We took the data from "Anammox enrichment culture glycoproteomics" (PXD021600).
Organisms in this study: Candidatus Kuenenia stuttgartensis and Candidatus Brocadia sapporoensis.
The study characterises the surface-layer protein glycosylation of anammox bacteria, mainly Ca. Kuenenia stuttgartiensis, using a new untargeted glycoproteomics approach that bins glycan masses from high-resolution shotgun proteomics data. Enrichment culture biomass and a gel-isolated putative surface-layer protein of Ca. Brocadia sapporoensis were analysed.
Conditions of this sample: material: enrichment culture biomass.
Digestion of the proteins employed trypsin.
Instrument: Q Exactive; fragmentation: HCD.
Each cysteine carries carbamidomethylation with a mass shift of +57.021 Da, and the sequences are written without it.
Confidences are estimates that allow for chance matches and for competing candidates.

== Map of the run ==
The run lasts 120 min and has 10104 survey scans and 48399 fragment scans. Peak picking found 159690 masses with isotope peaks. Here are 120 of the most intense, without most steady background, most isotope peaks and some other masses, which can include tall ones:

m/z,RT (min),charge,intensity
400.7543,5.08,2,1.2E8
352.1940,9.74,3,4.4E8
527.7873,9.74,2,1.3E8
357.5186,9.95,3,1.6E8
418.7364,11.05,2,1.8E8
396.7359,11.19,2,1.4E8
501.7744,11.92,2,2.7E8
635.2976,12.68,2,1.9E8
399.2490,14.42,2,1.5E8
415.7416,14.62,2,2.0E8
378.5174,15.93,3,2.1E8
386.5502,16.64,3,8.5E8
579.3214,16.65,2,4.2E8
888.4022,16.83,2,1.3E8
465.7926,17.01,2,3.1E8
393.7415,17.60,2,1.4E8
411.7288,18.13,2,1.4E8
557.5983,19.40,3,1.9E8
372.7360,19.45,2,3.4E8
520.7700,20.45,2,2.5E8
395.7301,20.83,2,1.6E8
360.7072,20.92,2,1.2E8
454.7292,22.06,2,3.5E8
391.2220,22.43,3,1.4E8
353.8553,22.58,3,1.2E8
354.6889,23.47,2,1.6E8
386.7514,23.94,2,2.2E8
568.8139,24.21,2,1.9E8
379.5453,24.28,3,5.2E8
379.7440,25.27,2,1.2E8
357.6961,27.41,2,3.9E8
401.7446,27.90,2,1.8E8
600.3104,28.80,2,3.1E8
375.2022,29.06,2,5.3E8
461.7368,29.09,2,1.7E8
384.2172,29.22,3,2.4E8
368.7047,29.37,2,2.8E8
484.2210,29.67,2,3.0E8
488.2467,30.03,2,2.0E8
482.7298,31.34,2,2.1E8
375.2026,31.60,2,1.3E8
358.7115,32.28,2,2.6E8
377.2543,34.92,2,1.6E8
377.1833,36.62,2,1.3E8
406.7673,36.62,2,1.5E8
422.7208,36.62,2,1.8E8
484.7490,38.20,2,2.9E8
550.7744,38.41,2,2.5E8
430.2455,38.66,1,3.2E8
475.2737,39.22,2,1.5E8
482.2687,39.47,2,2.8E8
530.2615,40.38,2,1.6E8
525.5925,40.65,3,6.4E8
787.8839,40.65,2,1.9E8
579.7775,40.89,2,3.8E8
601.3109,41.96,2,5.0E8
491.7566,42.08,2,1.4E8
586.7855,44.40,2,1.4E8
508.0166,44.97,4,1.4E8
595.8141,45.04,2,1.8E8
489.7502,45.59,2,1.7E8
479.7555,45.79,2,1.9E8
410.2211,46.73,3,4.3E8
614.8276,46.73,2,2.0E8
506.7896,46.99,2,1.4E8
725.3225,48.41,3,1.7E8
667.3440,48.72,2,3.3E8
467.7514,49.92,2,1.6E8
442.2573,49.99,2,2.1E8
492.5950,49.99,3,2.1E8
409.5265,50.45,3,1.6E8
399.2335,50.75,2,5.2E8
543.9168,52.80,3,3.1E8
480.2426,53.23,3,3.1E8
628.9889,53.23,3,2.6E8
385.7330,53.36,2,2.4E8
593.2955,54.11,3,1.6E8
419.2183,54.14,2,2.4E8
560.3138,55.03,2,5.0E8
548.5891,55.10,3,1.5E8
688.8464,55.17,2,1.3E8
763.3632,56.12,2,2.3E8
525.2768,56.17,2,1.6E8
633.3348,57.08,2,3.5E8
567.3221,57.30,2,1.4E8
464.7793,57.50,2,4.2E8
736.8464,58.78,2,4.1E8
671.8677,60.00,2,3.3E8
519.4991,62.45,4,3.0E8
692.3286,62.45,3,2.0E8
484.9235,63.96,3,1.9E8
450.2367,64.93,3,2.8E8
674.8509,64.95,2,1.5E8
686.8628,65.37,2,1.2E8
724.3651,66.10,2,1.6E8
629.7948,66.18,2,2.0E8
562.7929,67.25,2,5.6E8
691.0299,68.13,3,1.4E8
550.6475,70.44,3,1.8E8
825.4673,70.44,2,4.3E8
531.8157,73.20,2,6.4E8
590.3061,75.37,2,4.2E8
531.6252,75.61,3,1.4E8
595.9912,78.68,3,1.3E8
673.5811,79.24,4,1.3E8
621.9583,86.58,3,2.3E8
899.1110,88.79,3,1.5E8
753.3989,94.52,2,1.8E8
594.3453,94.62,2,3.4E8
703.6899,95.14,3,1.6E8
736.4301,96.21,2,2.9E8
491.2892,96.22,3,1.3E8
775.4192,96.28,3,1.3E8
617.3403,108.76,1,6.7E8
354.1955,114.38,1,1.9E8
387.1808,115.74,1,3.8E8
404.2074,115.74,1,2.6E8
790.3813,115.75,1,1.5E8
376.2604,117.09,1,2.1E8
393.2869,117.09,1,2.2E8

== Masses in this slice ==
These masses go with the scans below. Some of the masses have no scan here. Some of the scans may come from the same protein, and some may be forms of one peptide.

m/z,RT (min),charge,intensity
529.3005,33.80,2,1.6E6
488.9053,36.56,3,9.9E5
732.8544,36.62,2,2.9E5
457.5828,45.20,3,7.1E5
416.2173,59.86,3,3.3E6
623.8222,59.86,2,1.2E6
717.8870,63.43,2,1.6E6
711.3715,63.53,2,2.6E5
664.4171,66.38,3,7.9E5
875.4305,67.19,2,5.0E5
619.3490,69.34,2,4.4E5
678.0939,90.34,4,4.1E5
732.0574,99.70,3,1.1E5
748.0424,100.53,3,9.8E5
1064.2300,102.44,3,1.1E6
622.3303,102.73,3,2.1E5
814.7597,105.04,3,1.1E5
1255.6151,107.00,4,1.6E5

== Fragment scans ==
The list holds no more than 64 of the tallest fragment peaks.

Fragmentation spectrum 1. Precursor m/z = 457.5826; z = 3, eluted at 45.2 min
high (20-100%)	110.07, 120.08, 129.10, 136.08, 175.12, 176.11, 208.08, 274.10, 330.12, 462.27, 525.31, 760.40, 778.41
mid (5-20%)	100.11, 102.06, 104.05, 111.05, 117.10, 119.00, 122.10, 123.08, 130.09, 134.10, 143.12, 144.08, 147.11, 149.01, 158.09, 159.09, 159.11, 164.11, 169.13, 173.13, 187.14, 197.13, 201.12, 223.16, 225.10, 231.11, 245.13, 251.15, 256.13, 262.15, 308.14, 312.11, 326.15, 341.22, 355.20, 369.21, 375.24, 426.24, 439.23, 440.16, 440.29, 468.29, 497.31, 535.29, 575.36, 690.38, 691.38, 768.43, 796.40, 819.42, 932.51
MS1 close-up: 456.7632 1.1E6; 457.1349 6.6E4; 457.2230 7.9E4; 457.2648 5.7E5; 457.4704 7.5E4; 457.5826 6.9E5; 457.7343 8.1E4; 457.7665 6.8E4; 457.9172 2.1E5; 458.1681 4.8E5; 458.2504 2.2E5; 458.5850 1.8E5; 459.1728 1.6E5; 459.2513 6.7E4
Ranking:
#1 ITSHIEDISISR [99%]
Marked peaks: 175.12 is y1; 262.15 is y2; 375.24 is y3; 462.27 is y4; 575.36 is y5; 690.38 is y6; 819.42 is y7; 932.51 is y8; 535.29 is y9++; 439.23 is b4; 158.09 is y1-NH3; 245.13 is y2-NH3; 197.13 is b2-H2O; 187.14 is a2; 308.14 is internal TSH-H2O; 326.15 is internal TSH; 102.06 is Imm-E; 110.07 is Imm-H

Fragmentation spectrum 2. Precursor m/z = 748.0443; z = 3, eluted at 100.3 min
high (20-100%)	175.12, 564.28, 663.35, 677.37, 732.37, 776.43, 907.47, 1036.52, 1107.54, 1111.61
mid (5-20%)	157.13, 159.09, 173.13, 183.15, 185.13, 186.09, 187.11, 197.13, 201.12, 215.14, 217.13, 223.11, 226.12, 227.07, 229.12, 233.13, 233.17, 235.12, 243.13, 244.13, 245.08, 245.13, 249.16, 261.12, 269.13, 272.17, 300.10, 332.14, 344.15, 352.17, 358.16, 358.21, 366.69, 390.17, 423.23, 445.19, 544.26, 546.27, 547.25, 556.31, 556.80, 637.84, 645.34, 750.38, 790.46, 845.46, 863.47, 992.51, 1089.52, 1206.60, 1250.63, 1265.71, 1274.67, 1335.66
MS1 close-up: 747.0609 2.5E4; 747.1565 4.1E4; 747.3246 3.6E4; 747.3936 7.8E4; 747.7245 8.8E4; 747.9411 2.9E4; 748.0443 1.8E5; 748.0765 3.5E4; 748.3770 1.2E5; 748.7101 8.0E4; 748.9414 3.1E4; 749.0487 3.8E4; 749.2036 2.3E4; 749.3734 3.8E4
Ranking:
#1 HPDTIVSIEDVEMVLPYER [99%]
Marked peaks: 175.12 is y1; 677.37 is y5; 776.43 is y6; 907.47 is y7; 1036.52 is y8; 1250.63 is y10; 235.12 is b2; 564.28 is b5; 663.35 is b6; 750.38 is b7; 863.47 is b8; 992.51 is b9; 1107.54 is b10; 1206.60 is b11; 1335.66 is b12; 547.25 is y4-NH3; 332.14 is b3-H2O; 546.27 is b5-H2O; 645.34 is b6-H2O; 732.37 is b7-H2O; 366.69 is b7-H2O++; 845.46 is b8-H2O; 423.23 is b8-H2O++; 1089.52 is b10-H2O; 173.13 is internal SI-CO; 187.11 is internal VS; 197.13 is internal TI-H2O; 201.12 is internal SI; 215.14 is internal TI; 227.07 is internal ED-H2O; 229.12 is internal VE; 233.13 is internal PY-CO; 243.13 is internal IE; 245.08 is internal ED; 261.12 is internal PY; 344.15 is internal EDV; 358.16 is internal IED; 390.17 is internal PYE; 445.19 is internal SIED

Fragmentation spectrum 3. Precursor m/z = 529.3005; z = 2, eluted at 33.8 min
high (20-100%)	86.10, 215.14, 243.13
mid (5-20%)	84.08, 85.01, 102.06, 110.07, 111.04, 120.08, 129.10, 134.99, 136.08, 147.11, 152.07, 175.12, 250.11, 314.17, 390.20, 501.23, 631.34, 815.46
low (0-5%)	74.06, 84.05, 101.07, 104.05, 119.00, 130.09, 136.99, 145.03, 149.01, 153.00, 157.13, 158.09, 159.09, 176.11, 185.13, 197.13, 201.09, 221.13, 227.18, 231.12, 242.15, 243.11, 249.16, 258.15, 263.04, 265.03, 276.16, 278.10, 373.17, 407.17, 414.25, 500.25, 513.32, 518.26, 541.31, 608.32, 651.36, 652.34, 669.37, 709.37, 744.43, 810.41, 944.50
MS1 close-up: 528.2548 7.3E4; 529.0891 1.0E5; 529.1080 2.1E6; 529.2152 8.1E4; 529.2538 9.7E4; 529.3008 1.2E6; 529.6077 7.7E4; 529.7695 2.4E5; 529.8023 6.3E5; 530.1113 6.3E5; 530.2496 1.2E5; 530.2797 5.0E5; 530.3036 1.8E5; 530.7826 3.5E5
Ranking:
#1 IEALLQNEK [99%]
Marked peaks: 147.11 is y1; 276.16 is y2; 390.20 is y3; 518.26 is y4; 631.34 is y5; 744.43 is y6; 815.46 is y7; 944.50 is y8; 243.13 is b2; 314.17 is b3; 129.10 is y1-H2O; 130.09 is y1-NH3; 258.15 is y2-H2O; 373.17 is y3-NH3; 500.25 is y4-H2O; 501.23 is y4-NH3; 215.14 is a2; 157.13 is internal AL-CO; 185.13 is internal AL; 201.09 is internal EA; 227.18 is internal LL; 242.15 is internal LQ; 243.11 is internal QN; 84.05 is Imm-E-H2O; 84.08 is Imm-K-NH3; 86.10 is Imm-L/I; 101.07 is Imm-Q; 102.06 is Imm-E

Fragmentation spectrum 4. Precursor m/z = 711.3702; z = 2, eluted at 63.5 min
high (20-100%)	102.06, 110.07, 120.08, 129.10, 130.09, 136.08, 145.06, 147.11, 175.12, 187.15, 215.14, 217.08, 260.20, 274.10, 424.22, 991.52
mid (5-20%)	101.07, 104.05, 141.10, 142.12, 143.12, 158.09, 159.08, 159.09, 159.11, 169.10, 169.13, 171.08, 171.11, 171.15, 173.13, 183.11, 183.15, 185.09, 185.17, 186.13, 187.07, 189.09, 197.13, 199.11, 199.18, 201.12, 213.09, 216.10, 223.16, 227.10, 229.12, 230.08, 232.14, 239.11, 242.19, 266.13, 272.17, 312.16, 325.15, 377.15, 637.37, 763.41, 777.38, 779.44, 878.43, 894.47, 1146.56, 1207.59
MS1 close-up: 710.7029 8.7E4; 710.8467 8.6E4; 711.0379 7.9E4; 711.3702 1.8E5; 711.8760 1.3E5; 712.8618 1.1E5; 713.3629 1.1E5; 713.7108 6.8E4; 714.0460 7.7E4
Ranking:
#1 LTDTPN(+0.98)AAYSLVR [99%]
Marked peaks: 175.12 is y1; 637.37 is y5; 779.44 is y7; 894.47 is y8; 991.52 is y9; 1207.59 is y11; 215.14 is b2; 158.09 is y1-NH3; 197.13 is b2-H2O; 312.16 is b3-H2O; 187.15 is a2; 136.08 is Imm-Y

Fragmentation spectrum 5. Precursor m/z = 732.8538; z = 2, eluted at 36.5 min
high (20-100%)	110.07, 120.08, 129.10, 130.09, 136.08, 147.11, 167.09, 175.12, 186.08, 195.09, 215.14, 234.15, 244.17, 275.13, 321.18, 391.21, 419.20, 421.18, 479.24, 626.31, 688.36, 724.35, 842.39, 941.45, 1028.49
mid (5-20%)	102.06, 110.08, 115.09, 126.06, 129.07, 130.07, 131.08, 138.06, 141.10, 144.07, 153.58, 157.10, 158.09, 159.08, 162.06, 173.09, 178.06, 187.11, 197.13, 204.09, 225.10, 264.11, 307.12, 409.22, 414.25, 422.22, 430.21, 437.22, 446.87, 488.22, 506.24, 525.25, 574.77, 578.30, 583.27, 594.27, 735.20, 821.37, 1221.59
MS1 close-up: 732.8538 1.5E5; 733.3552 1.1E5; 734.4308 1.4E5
Ranking:
#1 ELGHSVTDFGTSSK [99%]
Marked peaks: 147.11 is y1; 234.15 is y2; 321.18 is y3; 422.22 is y4; 479.24 is y5; 626.31 is y6; 842.39 is y8; 941.45 is y9; 1028.49 is y10; 583.27 is y11++; 437.22 is b4; 724.35 is b7; 129.10 is y1-H2O; 130.09 is y1-NH3; 574.77 is y11-NH3++; 419.20 is b4-H2O; 506.24 is b5-H2O; 821.37 is b8-H2O; 102.06 is a1; 215.14 is a2; 409.22 is a4; 131.08 is internal GT-CO; 159.08 is internal GT; 167.09 is internal GH-CO; 187.11 is internal SV; 195.09 is internal GH; 225.10 is internal HS; 110.07 is Imm-H; 120.08 is Imm-F

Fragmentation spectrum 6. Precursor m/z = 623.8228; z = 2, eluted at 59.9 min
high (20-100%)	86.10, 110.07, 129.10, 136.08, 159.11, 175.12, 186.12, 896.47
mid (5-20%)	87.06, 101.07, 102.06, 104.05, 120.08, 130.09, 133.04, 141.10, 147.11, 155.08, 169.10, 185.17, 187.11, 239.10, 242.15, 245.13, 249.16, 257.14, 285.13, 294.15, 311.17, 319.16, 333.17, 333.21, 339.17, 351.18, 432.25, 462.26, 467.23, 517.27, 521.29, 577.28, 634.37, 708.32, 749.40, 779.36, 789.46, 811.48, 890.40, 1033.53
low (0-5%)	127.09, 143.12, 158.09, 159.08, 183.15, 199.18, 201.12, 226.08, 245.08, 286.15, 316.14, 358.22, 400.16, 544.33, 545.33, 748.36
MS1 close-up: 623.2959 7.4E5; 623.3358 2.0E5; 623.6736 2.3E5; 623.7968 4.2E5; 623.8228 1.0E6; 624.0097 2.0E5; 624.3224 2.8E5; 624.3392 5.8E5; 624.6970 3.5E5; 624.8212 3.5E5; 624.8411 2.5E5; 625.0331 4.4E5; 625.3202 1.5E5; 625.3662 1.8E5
Ranking:
#1 NVHFDIFAQR [99%]
Marked peaks: 175.12 is y1; 521.29 is y4; 634.37 is y5; 749.40 is y6; 896.47 is y7; 1033.53 is y8; 517.27 is y8++; 351.18 is b3; 158.09 is y1-NH3; 286.15 is y2-NH3; 333.17 is b3-H2O; 87.06 is a1; 186.12 is a2; 400.16 is internal HFD; 86.10 is Imm-L/I; 101.07 is Imm-Q; 110.07 is Imm-H; 120.08 is Imm-F

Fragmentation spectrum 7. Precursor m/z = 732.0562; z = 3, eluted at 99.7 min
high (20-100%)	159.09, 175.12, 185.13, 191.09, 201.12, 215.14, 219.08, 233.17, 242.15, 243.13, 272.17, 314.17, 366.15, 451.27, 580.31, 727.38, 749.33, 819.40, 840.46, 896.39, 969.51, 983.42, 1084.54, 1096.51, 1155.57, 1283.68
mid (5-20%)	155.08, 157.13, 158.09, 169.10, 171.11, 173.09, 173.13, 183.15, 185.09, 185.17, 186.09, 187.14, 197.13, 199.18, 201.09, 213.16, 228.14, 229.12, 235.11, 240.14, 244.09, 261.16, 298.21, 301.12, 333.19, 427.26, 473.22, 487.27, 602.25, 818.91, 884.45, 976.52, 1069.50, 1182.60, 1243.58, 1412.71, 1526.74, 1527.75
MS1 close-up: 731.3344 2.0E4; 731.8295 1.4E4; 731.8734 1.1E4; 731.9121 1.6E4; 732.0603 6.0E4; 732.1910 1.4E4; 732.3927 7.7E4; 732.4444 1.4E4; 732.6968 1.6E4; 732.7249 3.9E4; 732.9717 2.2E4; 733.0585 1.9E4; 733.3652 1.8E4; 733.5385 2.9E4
Relative to scan 3, the neutral mass is about 1136.56 Da heavier. Shared peaks include that scan's b2 and b3. Shifted by that mass: that scan's y1 to 1283.68 (y10 here), y2 to 1412.71 (y11 here), y3 to 1526.74 (y12 here).
Ranking:
#1 IEALLQNEKADELFEYLR [99%]
Marked peaks: 175.12 is y1; 451.27 is y3; 580.31 is y4; 727.38 is y5; 840.46 is y6; 969.51 is y7; 1084.54 is y8; 1155.57 is y9; 1283.68 is y10; 1412.71 is y11; 1526.74 is y12; 884.45 is y14++; 976.52 is y16++; 243.13 is b2; 314.17 is b3; 427.26 is b4; 158.09 is y1-NH3; 818.91 is y13-H2O++; 819.40 is y13-NH3++; 215.14 is a2; 157.13 is internal AL-CO; 173.09 is internal EA-CO; 185.13 is internal AL; 201.09 is internal EA; 233.17 is internal LF-CO; 242.15 is internal LQ; 244.09 is internal NE; 261.16 is internal LF; 298.21 is internal ALL; 1527.75 is y12 iso1

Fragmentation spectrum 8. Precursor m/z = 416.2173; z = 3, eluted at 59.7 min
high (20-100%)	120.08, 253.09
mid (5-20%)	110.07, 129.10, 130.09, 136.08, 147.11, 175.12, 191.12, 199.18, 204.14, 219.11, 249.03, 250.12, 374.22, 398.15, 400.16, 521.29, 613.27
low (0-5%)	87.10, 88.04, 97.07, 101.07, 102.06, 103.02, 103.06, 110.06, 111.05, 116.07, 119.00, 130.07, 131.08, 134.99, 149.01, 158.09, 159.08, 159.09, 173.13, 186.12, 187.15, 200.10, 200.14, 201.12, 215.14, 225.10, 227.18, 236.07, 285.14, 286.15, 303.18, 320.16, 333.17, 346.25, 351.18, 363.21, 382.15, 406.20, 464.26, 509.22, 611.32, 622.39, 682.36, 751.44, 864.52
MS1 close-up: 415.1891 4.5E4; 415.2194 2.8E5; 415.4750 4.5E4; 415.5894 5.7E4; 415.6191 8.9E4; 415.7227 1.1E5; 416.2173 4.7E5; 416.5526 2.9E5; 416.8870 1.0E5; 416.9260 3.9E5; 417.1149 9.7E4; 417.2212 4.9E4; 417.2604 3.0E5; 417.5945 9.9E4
Same neutral mass as scan 6, in a different charge state and at about the same time. Shared peaks include scan 6's b3, y1 and y4.
Ranking:
#1 NVHFDIFAQR [99%]
Marked peaks: 175.12 is y1; 303.18 is y2; 374.22 is y3; 521.29 is y4; 351.18 is b3; 613.27 is b5; 158.09 is y1-NH3; 286.15 is y2-NH3; 333.17 is b3-H2O; 186.12 is a2; 191.12 is internal FA-CO; 200.10 is internal AQ; 219.11 is internal FA; 285.14 is internal HF; 400.16 is internal HFD; 88.04 is Imm-D; 101.07 is Imm-Q; 110.07 is Imm-H; 120.08 is Imm-F

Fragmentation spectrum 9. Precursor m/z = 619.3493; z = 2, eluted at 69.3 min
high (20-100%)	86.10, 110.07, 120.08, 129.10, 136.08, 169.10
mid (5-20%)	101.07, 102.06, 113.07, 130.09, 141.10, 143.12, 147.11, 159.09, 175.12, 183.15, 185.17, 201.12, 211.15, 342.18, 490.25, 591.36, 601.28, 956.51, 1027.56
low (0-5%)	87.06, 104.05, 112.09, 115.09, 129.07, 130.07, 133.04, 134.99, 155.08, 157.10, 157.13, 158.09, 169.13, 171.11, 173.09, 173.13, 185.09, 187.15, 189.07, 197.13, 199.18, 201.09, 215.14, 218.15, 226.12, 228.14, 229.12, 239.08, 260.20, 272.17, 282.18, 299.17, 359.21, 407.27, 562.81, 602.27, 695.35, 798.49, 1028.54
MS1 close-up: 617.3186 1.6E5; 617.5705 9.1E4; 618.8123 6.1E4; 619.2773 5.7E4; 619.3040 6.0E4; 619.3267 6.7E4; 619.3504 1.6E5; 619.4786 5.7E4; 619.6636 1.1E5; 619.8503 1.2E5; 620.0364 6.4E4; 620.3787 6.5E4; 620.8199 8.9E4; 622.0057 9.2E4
Ranking:
#1 IPAYGTVEFIK [99%]
Marked peaks: 147.11 is y1; 260.20 is y2; 407.27 is y3; 956.51 is y8; 1027.56 is y9; 562.81 is y10++; 211.15 is b2; 282.18 is b3; 129.10 is y1-H2O; 130.09 is y1-NH3; 183.15 is a2; 86.10 is Imm-L/I; 102.06 is Imm-E; 120.08 is Imm-F; 136.08 is Imm-Y

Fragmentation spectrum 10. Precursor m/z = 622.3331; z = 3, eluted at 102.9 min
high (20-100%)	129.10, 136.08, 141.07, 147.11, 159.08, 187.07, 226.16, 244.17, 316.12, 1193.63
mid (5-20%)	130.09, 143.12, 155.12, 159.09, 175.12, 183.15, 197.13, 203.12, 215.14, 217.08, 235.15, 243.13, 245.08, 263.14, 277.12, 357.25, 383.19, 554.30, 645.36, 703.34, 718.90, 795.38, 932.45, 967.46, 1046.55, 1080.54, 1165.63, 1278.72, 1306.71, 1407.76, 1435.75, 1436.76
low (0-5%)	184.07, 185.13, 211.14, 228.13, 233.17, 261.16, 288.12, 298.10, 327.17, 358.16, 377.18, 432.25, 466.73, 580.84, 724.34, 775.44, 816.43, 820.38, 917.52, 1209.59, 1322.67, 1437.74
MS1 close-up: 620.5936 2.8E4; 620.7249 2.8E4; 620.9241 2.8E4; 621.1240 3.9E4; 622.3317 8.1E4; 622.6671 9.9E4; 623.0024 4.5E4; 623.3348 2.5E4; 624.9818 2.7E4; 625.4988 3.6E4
Ranking:
#1 ADELFEYLREEILPK [99%]
Marked peaks: 147.11 is y1; 244.17 is y2; 357.25 is y3; 580.84 is y9++; 645.36 is y10++; 718.90 is y11++; 775.44 is y12++; 187.07 is b2; 316.12 is b3; 129.10 is y1-H2O; 130.09 is y1-NH3; 226.16 is y2-H2O; 298.10 is b3-H2O; 159.08 is a2; 288.12 is a3; 183.15 is internal LP-CO; 211.14 is internal LP; 215.14 is internal EL-CO; 217.08 is internal DE-CO; 233.17 is internal LF-CO; 243.13 is internal EL; 245.08 is internal DE; 261.16 is internal LF; 277.12 is internal FE; 358.16 is internal DEL; 136.08 is Imm-Y

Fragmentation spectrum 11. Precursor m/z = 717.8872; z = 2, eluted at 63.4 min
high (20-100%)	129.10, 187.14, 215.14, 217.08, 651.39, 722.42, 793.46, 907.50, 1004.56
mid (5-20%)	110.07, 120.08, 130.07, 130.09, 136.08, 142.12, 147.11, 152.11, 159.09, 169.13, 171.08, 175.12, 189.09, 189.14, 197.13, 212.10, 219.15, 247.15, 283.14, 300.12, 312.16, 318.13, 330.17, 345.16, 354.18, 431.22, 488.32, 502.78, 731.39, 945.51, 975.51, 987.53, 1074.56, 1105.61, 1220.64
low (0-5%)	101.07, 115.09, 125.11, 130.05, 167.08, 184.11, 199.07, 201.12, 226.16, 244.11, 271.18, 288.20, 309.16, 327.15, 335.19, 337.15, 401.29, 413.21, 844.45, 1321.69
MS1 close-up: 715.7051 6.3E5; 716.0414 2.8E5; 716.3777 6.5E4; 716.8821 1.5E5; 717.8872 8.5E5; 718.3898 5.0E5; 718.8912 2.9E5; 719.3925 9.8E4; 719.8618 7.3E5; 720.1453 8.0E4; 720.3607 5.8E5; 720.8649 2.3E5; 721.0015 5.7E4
Relative to scan 4, this peptide measures about 13.03 Da heavier. The peaks in common include that scan's b2. Shifted by that mass: scan 4's y8 to 907.50, y9 to 1004.56, y11 to 1220.64.
Ranking:
#1 LTDTPNAAYSLVR(+14.02) [90%]
Marked peaks: 189.14 is y1; 288.20 is y2; 401.29 is y3; 488.32 is y4; 651.39 is y5; 722.42 is y6; 793.46 is y7; 907.50 is y8; 1004.56 is y9; 502.78 is y9++; 1105.61 is y10; 1220.64 is y11; 1321.69 is y12; 215.14 is b2; 330.17 is b3; 431.22 is b4; 271.18 is y2-NH3; 987.53 is y9-NH3; 197.13 is b2-H2O; 312.16 is b3-H2O; 413.21 is b4-H2O; 187.14 is a2; 184.11 is internal PN-CO; 189.09 is internal TD-CO; 199.07 is internal TD-H2O; 201.12 is internal SL; 212.10 is internal PN; 217.08 is internal TD; 283.14 is internal PNA; 300.12 is internal TDT-H2O; 318.13 is internal TDT; 354.18 is internal PNAA; 136.08 is Imm-Y

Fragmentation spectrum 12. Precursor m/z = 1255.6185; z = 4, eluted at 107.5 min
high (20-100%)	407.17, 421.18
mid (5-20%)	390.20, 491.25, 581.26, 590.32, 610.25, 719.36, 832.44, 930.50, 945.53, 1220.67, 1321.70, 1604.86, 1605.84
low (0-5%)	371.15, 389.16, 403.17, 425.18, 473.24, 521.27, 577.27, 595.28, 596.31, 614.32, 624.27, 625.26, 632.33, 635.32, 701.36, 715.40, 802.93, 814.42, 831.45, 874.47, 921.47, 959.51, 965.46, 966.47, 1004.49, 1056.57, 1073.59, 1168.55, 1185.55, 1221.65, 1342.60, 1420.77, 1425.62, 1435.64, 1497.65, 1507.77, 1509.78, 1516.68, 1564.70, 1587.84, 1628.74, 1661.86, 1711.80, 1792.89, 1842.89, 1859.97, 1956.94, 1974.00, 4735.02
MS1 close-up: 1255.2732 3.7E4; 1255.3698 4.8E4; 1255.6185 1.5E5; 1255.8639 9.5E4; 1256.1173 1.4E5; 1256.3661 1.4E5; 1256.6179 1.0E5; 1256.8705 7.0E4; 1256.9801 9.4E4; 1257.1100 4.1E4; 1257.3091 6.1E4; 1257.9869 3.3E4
Ranking: no reliable match

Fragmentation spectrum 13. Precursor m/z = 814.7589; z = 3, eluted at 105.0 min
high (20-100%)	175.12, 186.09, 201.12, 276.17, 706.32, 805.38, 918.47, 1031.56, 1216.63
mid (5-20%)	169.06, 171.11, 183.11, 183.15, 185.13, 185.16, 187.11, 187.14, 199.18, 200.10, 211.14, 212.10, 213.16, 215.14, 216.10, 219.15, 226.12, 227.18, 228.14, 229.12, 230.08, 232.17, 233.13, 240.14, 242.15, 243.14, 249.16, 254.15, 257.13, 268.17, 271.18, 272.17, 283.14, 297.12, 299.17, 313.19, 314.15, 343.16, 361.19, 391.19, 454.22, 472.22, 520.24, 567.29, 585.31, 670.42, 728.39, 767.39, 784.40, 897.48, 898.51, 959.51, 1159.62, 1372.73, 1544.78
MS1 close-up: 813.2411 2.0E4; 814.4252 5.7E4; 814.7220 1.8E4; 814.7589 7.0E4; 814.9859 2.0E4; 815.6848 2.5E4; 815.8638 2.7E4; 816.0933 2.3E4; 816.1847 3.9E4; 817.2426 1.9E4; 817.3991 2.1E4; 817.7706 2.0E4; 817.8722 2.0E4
Ranking:
#1 GQQSAIQAIGDGVGGAIIVWEDTR via the M+1 peak [99%]
Marked peaks: 175.12 is y1; 276.17 is y2; 391.19 is y3; 520.24 is y4; 706.32 is y5; 805.38 is y6; 918.47 is y7; 1031.56 is y8; 1159.62 is y10; 1216.63 is y11; 1372.73 is y13; 1544.78 is y15; 186.09 is b2; 314.15 is b3; 472.22 is b5; 585.31 is b6; 784.40 is b8; 897.48 is b9; 169.06 is b2-NH3; 297.12 is b3-NH3; 567.29 is b6-H2O; 171.11 is internal IG; 185.13 is internal AI; 185.16 is internal IV-CO; 199.18 is internal II-CO; 200.10 is internal QA; 213.16 is internal IV; 216.10 is internal QS; 227.18 is internal II; 230.08 is internal GDG; 242.15 is internal IQ; 257.13 is internal QQ; 299.17 is internal GGAI; 313.19 is internal AIQ; 343.16 is internal IGDG

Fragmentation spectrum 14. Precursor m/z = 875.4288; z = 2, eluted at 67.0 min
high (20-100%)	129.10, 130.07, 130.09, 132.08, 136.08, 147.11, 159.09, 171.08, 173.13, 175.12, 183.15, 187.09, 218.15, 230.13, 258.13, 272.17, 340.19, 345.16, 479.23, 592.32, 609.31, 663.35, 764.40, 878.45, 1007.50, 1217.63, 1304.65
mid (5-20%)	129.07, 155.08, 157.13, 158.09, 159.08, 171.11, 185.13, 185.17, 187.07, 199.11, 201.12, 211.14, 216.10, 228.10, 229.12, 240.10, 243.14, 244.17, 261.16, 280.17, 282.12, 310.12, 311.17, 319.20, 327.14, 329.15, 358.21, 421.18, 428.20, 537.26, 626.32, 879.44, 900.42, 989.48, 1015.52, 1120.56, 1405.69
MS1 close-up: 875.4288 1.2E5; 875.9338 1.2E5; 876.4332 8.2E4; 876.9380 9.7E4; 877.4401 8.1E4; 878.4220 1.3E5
Ranking:
#1 AWSTSPLENTAICTAK [99%]
Marked peaks: 147.11 is y1; 218.15 is y2; 319.20 is y3; 479.23 is y4; 592.32 is y5; 663.35 is y6; 764.40 is y7; 878.45 is y8; 1007.50 is y9; 1120.56 is y10; 1217.63 is y11; 609.31 is y11++; 1304.65 is y12; 1405.69 is y13; 258.13 is b2; 345.16 is b3; 129.10 is y1-H2O; 130.09 is y1-NH3; 201.12 is y2-NH3; 989.48 is y9-H2O; 327.14 is b3-H2O; 428.20 is b4-H2O; 230.13 is a2; 157.13 is internal AI-CO; 183.15 is internal PL-CO; 185.13 is internal AI; 211.14 is internal PL; 216.10 is internal NT; 243.14 is internal LE; 340.19 is internal PLE; 626.32 is internal PLENTA; 159.09 is Imm-W

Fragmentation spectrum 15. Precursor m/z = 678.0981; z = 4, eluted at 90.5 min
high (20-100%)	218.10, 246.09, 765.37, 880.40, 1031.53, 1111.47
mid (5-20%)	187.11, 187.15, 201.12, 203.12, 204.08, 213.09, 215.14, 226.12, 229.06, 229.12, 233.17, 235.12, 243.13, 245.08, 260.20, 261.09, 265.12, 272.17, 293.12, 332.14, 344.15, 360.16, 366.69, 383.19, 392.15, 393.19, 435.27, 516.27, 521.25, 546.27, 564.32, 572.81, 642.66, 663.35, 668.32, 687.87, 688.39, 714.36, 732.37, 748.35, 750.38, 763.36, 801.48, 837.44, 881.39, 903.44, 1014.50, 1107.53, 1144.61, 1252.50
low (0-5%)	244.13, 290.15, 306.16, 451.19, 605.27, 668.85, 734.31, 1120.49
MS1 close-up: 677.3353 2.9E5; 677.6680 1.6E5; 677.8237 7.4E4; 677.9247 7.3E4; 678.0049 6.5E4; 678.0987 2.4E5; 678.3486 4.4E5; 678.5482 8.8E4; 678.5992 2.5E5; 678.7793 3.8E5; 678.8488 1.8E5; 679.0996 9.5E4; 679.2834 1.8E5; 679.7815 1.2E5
Relative to scan 2, the neutral mass is about 467.25 Da heavier. Shared peaks include scan 2's b2, b6, b7 and b10. Moved by the same mass: scan 2's y5 to 1144.61 (y9 here).
Ranking:
#1 HPDTIVSIEDVEMVLPYERNPQK [90%]
Marked peaks: 1031.53 is y8; 516.27 is y8++; 1144.61 is y9; 572.81 is y9++; 687.87 is y11++; 235.12 is b2; 451.19 is b4; 663.35 is b6; 750.38 is b7; 1107.53 is b10; 668.32 is b12++; 1014.50 is y8-NH3; 332.14 is b3-H2O; 546.27 is b5-H2O; 732.37 is b7-H2O; 366.69 is b7-H2O++; 344.15 is internal EDV; 360.16 is internal VEM

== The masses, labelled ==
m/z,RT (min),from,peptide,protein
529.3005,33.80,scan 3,IEALLQNEK,Putative membrane protein (Q1Q050)
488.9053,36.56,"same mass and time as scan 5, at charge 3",ELGHSVTDFGTSSK,RpiB
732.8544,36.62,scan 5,ELGHSVTDFGTSSK,RpiB
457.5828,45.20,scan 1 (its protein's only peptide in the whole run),ITSHIEDISISR,metG (rests on one peptide)
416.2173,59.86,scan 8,NVHFDIFAQR,Exported protein (Q1PUX8)
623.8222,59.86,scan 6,NVHFDIFAQR,Exported protein (Q1PUX8)
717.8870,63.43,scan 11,LTDTPNAAYSLVR(+14.02),Putative membrane protein (Q1Q050)
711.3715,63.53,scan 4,LTDTPN(+0.98)AAYSLVR,Putative membrane protein (Q1Q050)
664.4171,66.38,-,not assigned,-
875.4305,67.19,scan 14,AWSTSPLENTAICTAK,Exported protein (Q1PUX8)
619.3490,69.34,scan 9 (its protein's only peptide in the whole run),IPAYGTVEFIK,psd (rests on one peptide)
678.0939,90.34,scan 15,HPDTIVSIEDVEMVLPYERNPQK,Putative membrane protein (Q1Q050)
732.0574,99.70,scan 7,IEALLQNEKADELFEYLR,Putative membrane protein (Q1Q050)
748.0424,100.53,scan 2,HPDTIVSIEDVEMVLPYER,Putative membrane protein (Q1Q050)
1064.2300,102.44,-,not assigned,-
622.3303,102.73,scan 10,ADELFEYLREEILPK,Putative membrane protein (Q1Q050)
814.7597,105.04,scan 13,GQQSAIQAIGDGVGGAIIVWEDTR via the M+1 peak,Exported protein (Q1PUX8)
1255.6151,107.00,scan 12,not assigned,-

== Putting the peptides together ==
- Scans 2, 3, 4, 7, 10, 11 and 15: 6 peptides of Putative membrane protein (KsCSTR_05260, Q1Q050, Kuenenia stuttgartiensis). These scans cover residues 593-652 of its 652 residues.
- Scans 6, 8, 13 and 14: 3 peptides of Exported protein (KsCSTR_01660, Q1PUX8, Kuenenia stuttgartiensis). These scans cover residues 32-81 of its 474 residues.